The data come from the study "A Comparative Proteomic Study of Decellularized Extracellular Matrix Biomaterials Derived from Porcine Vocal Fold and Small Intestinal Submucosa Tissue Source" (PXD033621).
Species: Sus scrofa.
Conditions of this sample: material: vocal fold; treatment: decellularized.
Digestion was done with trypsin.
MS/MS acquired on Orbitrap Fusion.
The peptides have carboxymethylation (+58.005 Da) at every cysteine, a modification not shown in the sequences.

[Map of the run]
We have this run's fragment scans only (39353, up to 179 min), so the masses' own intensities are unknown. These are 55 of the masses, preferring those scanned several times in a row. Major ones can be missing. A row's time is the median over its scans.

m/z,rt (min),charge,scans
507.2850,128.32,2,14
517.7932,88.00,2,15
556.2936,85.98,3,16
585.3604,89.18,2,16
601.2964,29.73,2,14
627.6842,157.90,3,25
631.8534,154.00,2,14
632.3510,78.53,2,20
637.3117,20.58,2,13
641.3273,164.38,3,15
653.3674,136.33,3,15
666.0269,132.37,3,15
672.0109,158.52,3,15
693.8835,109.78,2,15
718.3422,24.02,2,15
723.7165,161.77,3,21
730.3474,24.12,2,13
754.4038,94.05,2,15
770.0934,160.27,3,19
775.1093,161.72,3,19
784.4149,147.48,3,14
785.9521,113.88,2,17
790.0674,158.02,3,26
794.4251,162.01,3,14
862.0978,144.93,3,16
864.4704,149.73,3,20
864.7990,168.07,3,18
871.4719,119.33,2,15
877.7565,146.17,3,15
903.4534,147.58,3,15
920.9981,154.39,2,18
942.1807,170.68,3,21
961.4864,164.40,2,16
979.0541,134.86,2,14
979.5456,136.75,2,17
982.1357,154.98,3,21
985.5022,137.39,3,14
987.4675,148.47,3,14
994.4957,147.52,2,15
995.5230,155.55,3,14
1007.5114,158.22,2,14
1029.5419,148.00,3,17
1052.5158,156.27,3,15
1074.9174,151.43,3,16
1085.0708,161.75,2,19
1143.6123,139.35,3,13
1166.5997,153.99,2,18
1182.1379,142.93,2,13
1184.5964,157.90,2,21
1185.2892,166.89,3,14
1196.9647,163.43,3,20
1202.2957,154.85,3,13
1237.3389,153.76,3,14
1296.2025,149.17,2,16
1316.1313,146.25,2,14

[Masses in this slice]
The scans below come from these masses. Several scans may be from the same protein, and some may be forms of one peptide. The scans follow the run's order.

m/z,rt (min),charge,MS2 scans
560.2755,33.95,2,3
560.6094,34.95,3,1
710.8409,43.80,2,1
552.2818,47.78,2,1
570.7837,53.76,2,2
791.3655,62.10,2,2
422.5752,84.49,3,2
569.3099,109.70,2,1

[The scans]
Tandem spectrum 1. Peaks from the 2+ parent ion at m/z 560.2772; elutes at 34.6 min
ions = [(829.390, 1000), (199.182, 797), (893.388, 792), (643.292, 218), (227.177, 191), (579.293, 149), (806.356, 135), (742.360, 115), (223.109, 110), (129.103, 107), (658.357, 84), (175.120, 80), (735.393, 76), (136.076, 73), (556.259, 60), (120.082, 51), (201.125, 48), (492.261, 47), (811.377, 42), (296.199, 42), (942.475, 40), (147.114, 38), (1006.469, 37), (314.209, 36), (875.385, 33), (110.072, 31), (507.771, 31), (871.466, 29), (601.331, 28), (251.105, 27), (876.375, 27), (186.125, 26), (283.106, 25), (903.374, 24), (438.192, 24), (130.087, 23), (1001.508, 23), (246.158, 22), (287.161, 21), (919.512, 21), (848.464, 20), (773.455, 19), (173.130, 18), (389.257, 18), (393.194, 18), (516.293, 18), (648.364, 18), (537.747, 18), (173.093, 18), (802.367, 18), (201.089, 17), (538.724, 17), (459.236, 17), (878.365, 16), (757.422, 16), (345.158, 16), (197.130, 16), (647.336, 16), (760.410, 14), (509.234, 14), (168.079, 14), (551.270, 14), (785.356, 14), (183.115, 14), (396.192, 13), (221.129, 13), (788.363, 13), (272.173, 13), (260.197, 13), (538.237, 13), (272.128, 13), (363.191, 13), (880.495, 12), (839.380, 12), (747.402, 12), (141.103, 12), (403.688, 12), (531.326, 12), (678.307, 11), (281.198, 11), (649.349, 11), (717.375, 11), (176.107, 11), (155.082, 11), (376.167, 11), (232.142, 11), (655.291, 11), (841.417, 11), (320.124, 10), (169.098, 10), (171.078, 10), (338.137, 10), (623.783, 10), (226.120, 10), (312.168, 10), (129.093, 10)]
Suggested sequence: LISYSYM(ox)AR
How sure: very high
Protein: Epoxide hydrolase 1 (EPHX1, P79381)
Fragment matches: 829.39 is y7-64, 199.18 is a2, 893.39 is y7, 643.29 is y5, 227.18 is b2, 579.29 is y5-64, 806.36 is y6, 742.36 is y6-64, 223.11 is internal SY-28, 175.12 is y1, 136.08 is imm(Y), 556.26 is y4, 201.13 is internal IS, 492.26 is y4-64, 296.20 is b3-18, 942.48 is y8-64, 1006.47 is y8, 314.21 is b3, 875.39 is y7-18, 251.11 is internal SY, 438.19 is y7-18^2, 246.16 is y2, 173.13 is internal IS-28, 393.19 is y3, 183.12 is internal IS-18, 376.17 is y3-17, 320.12 is internal SYS-18, 338.14 is internal SYS
Likely also present: FTNVGPDTIR, 2+, precursor 560.29. Ions: 601.33 is y5, 658.36 is y6, 757.42 is y7, 871.47 is y8

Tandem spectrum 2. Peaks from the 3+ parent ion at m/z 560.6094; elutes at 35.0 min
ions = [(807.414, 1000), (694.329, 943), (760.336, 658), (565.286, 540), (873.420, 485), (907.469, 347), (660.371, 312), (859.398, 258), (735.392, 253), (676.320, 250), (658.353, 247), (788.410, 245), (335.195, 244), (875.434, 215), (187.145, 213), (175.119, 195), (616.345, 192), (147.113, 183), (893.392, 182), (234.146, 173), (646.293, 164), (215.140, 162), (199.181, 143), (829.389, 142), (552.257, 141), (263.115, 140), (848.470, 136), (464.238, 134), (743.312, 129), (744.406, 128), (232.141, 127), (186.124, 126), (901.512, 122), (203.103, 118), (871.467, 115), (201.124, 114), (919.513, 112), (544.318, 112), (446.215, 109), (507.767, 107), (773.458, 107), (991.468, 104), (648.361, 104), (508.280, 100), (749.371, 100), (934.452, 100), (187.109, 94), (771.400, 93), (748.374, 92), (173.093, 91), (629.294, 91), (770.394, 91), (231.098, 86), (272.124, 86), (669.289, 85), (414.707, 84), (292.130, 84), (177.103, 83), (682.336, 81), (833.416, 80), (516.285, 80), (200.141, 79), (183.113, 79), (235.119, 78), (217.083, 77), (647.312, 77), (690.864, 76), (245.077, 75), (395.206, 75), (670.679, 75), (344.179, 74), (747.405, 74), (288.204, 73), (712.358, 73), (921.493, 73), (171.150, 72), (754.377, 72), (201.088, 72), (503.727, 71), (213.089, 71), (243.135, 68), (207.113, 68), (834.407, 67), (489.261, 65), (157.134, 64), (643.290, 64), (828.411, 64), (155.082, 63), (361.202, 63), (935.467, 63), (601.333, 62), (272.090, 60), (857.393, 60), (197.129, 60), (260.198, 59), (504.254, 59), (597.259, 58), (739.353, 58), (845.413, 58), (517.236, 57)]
Suggested sequence: MKGEAENILETETSK
How sure: very high
Protein: Plasminogen receptor with a C-terminal lysine (PLGRKT, A0A8D0JQ42)
Fragment matches: 807.41 is y7, 694.33 is y6, 760.34 is b7, 565.29 is y5, 873.42 is b8, 676.32 is y6-18, 335.20 is y3, 147.11 is y1, 234.15 is y2, 646.29 is b6, 464.24 is y4, 743.31 is b7-17, 446.22 is b4, 682.34 is y12^2, 395.21 is y7-18^2

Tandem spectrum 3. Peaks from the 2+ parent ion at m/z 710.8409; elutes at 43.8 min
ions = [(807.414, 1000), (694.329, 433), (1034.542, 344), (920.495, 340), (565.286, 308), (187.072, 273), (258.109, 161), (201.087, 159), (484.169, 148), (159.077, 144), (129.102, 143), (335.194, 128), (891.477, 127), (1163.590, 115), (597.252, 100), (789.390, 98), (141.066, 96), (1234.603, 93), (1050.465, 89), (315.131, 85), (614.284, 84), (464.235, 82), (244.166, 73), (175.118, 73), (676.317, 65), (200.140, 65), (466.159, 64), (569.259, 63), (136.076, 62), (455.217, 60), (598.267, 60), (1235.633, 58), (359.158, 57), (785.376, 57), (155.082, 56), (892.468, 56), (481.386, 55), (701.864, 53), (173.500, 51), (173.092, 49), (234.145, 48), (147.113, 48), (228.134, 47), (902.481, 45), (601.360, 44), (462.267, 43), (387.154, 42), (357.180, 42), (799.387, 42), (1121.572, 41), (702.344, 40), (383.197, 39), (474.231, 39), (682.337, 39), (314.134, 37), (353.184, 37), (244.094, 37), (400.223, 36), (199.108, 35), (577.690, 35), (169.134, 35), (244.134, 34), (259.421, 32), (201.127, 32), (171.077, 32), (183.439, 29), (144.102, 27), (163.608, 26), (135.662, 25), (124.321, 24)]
Compared with scan 2, the neutral mass is about 259.14 Da lighter. The peaks in common include scan 2's y1, y2, y3, y4, y5, y6, y7 and y12^2. Moved by the same mass: scan 2's b4 to 187.07 (b2 here), b6 to 387.15 (b4 here), b8 to 614.28 (b6 here).
Suggested sequence: GEAENILETETSK
How sure: very high
Protein: Plasminogen receptor with a C-terminal lysine (PLGRKT, A0A8D0JQ42)
Fragment matches: 807.41 is y7, 694.33 is y6, 1034.54 is y9, 920.50 is y8, 565.29 is y5, 187.07 is b2, 258.11 is b3, 201.09 is internal EA, 484.17 is b5-17, 159.08 is a2, 129.10 is y1-18, 335.19 is y3, 1163.59 is y10, 597.25 is b6-17, 315.13 is internal AEN, 614.28 is b6, 464.24 is y4, 676.32 is y6-18, 200.14 is internal NI-28, 359.16 is a4, 173.09 is internal EA-28, 234.15 is y2, 147.11 is y1, 228.13 is internal NI, 902.48 is y8-18, 387.15 is b4, 357.18 is internal ENI, 682.34 is y12^2, 244.09 is internal EN

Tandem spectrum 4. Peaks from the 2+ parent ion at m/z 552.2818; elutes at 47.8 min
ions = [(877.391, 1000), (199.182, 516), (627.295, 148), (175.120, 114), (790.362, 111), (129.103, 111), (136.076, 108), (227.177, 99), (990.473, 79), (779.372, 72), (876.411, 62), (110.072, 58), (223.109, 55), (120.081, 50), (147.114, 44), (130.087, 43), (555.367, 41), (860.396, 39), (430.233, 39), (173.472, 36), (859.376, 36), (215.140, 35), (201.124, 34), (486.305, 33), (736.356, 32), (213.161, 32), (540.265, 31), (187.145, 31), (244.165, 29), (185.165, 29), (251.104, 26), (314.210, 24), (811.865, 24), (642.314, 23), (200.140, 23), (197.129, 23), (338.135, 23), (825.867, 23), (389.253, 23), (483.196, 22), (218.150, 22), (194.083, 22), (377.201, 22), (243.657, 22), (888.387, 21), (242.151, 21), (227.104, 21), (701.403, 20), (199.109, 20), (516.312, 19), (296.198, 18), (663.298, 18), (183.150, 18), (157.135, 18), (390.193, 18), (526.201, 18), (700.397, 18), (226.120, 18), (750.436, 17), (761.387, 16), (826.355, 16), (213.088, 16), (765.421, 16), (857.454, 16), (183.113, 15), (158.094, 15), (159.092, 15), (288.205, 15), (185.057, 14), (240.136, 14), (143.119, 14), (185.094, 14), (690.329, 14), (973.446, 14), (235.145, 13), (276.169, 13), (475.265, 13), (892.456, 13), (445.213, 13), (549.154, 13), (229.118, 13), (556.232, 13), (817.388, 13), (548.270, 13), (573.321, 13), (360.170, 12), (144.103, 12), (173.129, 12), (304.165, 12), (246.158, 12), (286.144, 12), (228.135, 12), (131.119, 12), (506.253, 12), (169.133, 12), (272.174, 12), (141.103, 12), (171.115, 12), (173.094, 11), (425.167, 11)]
Against scan 1, this peptide measures about 15.99 Da lighter. The peaks in common include scan 1's b2, b3, y1 and y2. Moved by the same mass: scan 1's y3 to 377.20, y4 to 540.27, y5 to 627.30, y6 to 790.36, y7 to 877.39.
Suggested sequence: LISYSYMAR
How sure: very high
Protein: Epoxide hydrolase 1 (EPHX1, P79381)
Fragment matches: 877.39 is y7, 199.18 is a2, 627.30 is y5, 175.12 is y1, 790.36 is y6, 136.08 is imm(Y), 227.18 is b2, 990.47 is y8, 223.11 is internal SY-28, 859.38 is y7-18, 201.12 is internal IS, 540.27 is y4, 251.10 is internal SY, 314.21 is b3, 338.14 is internal SYS, 377.20 is y3, 296.20 is b3-18, 183.11 is internal IS-18, 158.09 is y1-17, 973.45 is y8-17, 360.17 is y3-17, 173.13 is internal IS-28, 246.16 is y2

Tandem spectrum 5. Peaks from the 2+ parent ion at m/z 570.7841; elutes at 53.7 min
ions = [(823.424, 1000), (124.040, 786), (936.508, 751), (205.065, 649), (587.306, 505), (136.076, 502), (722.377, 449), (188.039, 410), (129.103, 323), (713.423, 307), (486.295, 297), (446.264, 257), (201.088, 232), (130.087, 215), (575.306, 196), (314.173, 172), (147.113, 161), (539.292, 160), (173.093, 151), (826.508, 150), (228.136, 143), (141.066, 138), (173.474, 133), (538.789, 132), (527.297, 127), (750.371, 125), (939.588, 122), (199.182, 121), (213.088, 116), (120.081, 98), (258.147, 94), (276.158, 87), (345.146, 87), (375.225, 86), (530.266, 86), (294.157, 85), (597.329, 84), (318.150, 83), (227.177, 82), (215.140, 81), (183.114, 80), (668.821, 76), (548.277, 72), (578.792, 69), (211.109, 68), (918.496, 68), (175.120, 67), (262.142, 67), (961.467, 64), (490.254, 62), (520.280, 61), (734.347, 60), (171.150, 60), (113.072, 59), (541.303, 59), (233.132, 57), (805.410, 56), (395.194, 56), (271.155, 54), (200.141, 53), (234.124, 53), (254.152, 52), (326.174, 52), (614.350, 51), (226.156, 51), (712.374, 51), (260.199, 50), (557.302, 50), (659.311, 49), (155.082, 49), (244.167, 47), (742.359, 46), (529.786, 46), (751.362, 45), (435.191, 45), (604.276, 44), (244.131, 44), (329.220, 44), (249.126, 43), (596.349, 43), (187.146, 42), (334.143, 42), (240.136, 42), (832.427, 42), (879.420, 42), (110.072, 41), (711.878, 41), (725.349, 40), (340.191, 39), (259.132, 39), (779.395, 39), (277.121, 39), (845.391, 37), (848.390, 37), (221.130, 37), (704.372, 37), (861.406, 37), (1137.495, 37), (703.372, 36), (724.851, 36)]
Suggested sequence: GM(ox)ITFEGLEK
How sure: very high
Protein: Plasminogen receptor with a C-terminal lysine (PLGRKT, A0A8D0JQ42)
Fragment matches: 823.42 is y7, 936.51 is y8, 205.07 is b2, 722.38 is y6, 129.10 is y1-18, 446.26 is y4, 130.09 is y1-17, 575.31 is y5, 147.11 is y1, 539.29 is precursor-64^2 13C, 141.07 is b2-64, 538.79 is precursor-64^2, 120.08 is imm(F), 258.15 is y2-18, 276.16 is y2, 318.15 is b3, 918.50 is y8-18, 805.41 is y7-18, 254.15 is b3-64, 557.30 is y5-18, 435.19 is internal TFEG, 334.14 is internal FEG, 259.13 is y2-17, 704.37 is y6-18

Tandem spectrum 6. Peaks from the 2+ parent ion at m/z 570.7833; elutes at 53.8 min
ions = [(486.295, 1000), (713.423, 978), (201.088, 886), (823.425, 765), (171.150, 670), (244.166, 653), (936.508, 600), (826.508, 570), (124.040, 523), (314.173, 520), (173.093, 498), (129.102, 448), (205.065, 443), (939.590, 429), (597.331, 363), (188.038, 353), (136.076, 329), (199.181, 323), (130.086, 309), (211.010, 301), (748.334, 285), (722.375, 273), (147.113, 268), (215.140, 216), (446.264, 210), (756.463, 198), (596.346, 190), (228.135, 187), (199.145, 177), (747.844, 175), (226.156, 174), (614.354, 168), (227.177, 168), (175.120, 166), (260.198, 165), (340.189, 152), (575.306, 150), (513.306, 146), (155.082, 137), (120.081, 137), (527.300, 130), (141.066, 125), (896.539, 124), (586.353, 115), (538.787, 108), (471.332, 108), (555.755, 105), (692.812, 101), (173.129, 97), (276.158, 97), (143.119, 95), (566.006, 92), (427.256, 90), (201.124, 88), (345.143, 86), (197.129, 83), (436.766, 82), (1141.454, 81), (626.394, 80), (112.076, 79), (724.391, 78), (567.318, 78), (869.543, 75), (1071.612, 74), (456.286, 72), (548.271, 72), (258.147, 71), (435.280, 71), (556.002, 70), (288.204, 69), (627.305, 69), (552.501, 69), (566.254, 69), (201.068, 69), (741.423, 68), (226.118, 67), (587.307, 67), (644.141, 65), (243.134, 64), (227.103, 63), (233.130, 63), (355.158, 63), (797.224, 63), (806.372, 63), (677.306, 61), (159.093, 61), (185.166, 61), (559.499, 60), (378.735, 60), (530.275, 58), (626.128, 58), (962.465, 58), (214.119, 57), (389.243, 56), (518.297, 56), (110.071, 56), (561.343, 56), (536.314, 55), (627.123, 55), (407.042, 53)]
Same precursor as scan 5 and at about the same time. Shared peaks include that scan's b2, y1, y2, y4, y5, y6, y7 and y8.
Suggested sequence: GM(ox)ITFEGLEK
How sure: very high
Protein: Plasminogen receptor with a C-terminal lysine (PLGRKT, A0A8D0JQ42)
Fragment matches: 823.43 is y7, 936.51 is y8, 129.10 is y1-18, 205.07 is b2, 130.09 is y1-17, 722.38 is y6, 147.11 is y1, 446.26 is y4, 575.31 is y5, 120.08 is imm(F), 141.07 is b2-64, 538.79 is precursor-64^2, 276.16 is y2, 258.15 is y2-18, 677.31 is b6-18, 389.24 is y3

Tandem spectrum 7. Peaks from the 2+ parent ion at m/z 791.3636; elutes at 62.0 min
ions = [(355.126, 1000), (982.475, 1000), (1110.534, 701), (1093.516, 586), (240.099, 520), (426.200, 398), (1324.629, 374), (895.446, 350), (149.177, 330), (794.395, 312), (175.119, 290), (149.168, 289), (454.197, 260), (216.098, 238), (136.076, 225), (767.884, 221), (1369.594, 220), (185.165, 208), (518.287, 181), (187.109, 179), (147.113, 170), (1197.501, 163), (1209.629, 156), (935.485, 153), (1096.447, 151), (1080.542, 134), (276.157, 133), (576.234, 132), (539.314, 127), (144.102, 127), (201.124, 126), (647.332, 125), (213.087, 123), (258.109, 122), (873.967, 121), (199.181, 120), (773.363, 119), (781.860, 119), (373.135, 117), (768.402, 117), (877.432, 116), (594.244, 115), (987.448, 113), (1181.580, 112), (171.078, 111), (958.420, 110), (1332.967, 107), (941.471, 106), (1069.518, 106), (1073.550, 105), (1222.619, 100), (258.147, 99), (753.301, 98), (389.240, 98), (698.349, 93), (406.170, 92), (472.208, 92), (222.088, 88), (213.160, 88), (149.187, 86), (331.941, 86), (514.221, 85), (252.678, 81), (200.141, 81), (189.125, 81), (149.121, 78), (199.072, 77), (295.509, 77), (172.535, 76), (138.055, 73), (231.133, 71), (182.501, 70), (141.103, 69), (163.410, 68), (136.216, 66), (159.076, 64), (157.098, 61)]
Suggested sequence: EQDVQSTFEEIEK
How sure: high
Protein: 3-ketoacyl-[acyl-carrier-protein] reductase beta subunit (CBR4, A0A8D0NNA1)
Fragment matches: 355.13 is b3-18, 982.48 is y8, 1110.53 is y9, 1093.52 is y9-17, 240.10 is b2-18, 1324.63 is y11, 895.45 is y7, 794.40 is y6, 454.20 is b4-18, 216.10 is internal QS, 518.29 is y4, 147.11 is y1, 276.16 is y2, 647.33 is y5, 258.11 is b2, 373.14 is b3, 877.43 is y7-18, 258.15 is y2-18, 389.24 is y3, 472.21 is b4

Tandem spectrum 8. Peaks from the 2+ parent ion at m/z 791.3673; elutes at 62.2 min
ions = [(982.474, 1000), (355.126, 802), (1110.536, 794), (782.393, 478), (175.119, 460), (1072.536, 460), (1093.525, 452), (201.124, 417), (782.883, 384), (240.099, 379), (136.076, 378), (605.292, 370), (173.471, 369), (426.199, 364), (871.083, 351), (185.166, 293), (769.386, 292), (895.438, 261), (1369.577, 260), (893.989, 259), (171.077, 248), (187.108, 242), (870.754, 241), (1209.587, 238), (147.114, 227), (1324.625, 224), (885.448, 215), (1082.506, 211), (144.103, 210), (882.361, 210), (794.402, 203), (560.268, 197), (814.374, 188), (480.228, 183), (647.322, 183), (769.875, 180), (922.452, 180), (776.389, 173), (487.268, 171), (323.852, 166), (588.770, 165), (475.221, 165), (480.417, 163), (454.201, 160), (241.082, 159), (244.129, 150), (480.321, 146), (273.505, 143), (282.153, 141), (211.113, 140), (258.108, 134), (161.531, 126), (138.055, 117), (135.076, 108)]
Same precursor as scan 7 and at about the same time. The peaks in common include that scan's b2, y1, y5, y6, y7, y8, y9 and y11.
Suggested sequence: EQDVQSTFEEIEK
How sure: very high
Protein: 3-ketoacyl-[acyl-carrier-protein] reductase beta subunit (CBR4, A0A8D0NNA1)
Fragment matches: 982.47 is y8, 355.13 is b3-18, 1110.54 is y9, 1093.53 is y9-17, 240.10 is b2-18, 605.29 is y10^2, 895.44 is y7, 1209.59 is y10, 147.11 is y1, 1324.63 is y11, 794.40 is y6, 647.32 is y5, 776.39 is y6-18, 454.20 is b4-18, 241.08 is b2-17, 258.11 is b2

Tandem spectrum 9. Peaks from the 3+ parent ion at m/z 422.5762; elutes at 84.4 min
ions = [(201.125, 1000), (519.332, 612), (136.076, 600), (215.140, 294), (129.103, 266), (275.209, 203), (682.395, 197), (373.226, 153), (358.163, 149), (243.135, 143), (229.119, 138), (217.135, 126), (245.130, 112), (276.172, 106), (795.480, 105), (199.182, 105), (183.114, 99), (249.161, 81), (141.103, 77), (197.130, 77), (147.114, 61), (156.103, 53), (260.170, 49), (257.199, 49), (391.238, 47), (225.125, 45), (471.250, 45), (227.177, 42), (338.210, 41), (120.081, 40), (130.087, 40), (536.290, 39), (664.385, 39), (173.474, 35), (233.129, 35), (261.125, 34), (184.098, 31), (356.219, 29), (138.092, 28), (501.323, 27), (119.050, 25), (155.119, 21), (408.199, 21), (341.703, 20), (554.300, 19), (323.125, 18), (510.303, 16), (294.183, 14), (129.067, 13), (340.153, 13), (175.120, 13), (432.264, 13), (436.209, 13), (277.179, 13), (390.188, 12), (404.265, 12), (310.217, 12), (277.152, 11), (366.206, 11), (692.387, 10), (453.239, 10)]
Suggested sequence: DLELLYPFKK
How sure: very high
Protein: Epoxide hydrolase 1 (EPHX1, P79381)
Fragment matches: 201.13 is a2, 519.33 is y4, 136.08 is imm(Y), 215.14 is internal LE-28, 129.10 is y1-18, 275.21 is y2, 682.40 is y5, 373.23 is internal PFK, 358.16 is b3, 243.14 is internal LE, 229.12 is b2, 217.14 is internal PF-28, 245.13 is internal PF, 276.17 is internal FK, 795.48 is y6, 199.18 is internal LL-28, 147.11 is y1, 260.17 is y4^2, 257.20 is y2-18, 225.13 is internal LE-18, 471.25 is b4, 227.18 is internal LL, 338.21 is internal LEL-18, 120.08 is imm(F), 130.09 is y1-17, 536.29 is internal YPFK, 233.13 is internal YP-28, 261.13 is internal YP, 356.22 is internal LEL, 501.32 is y4-18, 341.70 is y5^2, 510.30 is y8-18^2, 340.15 is b3-18, 404.27 is y3-18, 453.24 is b4-18

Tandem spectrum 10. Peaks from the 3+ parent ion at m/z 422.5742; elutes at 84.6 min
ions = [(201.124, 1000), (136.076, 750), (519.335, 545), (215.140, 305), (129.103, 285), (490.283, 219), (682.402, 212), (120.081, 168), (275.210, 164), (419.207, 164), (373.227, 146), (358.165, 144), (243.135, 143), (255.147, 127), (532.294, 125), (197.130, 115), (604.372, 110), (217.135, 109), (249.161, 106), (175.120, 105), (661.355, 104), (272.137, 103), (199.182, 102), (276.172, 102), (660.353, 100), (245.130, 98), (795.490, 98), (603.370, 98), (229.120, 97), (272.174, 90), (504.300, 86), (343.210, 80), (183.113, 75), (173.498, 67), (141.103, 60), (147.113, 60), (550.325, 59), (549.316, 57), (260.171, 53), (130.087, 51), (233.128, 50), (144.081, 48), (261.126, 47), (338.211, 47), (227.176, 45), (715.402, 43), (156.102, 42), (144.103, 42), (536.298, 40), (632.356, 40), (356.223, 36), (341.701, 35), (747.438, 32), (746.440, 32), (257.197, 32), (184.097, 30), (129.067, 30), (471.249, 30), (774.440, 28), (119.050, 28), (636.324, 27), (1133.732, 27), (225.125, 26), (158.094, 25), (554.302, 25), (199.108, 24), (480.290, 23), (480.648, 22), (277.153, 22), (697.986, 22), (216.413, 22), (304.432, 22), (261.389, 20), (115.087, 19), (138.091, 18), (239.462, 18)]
The same precursor as scan 9 and at about the same time. Recurring here: scan 9's b4, y1, y2, y4, y4^2, y5, y5^2 and y6.
Suggested sequence: DLELLYPFKK
How sure: very high
Protein: Epoxide hydrolase 1 (EPHX1, P79381)
Fragment matches: 201.12 is a2, 136.08 is imm(Y), 519.34 is y4, 215.14 is internal LE-28, 129.10 is y1-18, 682.40 is y5, 120.08 is imm(F), 275.21 is y2, 373.23 is internal PFK, 358.17 is b3, 243.14 is internal LE, 217.14 is internal PF-28, 199.18 is internal LL-28, 276.17 is internal FK, 245.13 is internal PF, 795.49 is y6, 229.12 is b2, 147.11 is y1, 260.17 is y4^2, 130.09 is y1-17, 233.13 is internal YP-28, 261.13 is internal YP, 338.21 is internal LEL-18, 227.18 is internal LL, 356.22 is internal LEL, 341.70 is y5^2, 257.20 is y2-18, 471.25 is b4, 225.13 is internal LE-18

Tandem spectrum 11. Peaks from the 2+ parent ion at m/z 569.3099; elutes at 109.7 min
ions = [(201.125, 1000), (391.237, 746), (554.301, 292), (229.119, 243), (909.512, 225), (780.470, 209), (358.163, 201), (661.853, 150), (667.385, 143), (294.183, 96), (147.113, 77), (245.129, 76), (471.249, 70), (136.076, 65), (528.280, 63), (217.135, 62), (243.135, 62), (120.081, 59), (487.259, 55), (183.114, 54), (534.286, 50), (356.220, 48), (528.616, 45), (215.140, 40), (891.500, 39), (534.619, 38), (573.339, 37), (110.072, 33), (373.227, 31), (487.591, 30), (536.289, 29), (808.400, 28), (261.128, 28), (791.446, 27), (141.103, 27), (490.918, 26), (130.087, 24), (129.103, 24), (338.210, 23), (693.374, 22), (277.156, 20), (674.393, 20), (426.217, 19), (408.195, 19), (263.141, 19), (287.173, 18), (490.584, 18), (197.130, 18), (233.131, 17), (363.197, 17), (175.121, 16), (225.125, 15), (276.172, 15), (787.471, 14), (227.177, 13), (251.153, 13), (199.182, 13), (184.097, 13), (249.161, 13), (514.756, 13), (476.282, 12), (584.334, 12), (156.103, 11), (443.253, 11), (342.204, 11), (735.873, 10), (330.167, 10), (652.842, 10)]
Compared with scan 10, the neutral mass is about 128.10 Da lighter. Shared peaks include scan 10's b2, b3, b4 and y1. Shifted by that mass: scan 10's y4 to 391.24 (y3 here), y5 to 554.30 (y4 here), y6 to 667.39 (y5 here).
Suggested sequence: DLELLYPFK
How sure: high
Protein: Epoxide hydrolase 1 (EPHX1, P79381)
Fragment matches: 201.13 is a2, 391.24 is y3, 554.30 is y4, 229.12 is b2, 909.51 is y7, 780.47 is y6, 358.16 is b3, 667.39 is y5, 294.18 is y2, 147.11 is y1, 245.13 is internal PF, 471.25 is b4, 136.08 is imm(Y), 217.14 is internal PF-28, 243.14 is internal LE, 120.08 is imm(F), 356.22 is internal LEL, 215.14 is internal LE-28, 891.50 is y7-18, 373.23 is y3-18, 536.29 is y4-18, 261.13 is internal YP, 130.09 is y1-17, 129.10 is y1-18, 338.21 is internal LEL-18, 277.16 is y2-17, 408.20 is internal YPF, 233.13 is internal YP-28, 225.13 is internal LE-18, 276.17 is y2-18, 227.18 is internal LL, 199.18 is internal LL-28, 584.33 is b5, 443.25 is a4, 330.17 is a3

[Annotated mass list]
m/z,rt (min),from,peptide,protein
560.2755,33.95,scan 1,LISYSYM(ox)AR,EPHX1
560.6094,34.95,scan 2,MKGEAENILETETSK,PLGRKT
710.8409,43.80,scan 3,GEAENILETETSK,PLGRKT
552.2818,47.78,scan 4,LISYSYMAR,EPHX1
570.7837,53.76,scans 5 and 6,GM(ox)ITFEGLEK,PLGRKT
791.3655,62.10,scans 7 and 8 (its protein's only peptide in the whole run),EQDVQSTFEEIEK,CBR4 (rests on one peptide)
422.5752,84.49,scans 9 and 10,DLELLYPFKK,EPHX1
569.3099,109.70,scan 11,DLELLYPFK,EPHX1

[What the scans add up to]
- Scans 1, 4, 9, 10 and 11: 3 peptides of Epoxide hydrolase 1 (EPHX1, P79381). These scans cover residues 278-287 and 419-427 of its 454 residues.
- Scans 2, 3, 5 and 6: 3 peptides of Plasminogen receptor with a C-terminal lysine (PLGRKT, A0A8D0JQ42). These scans cover residues 145-159 and 165-174 of its 186 residues.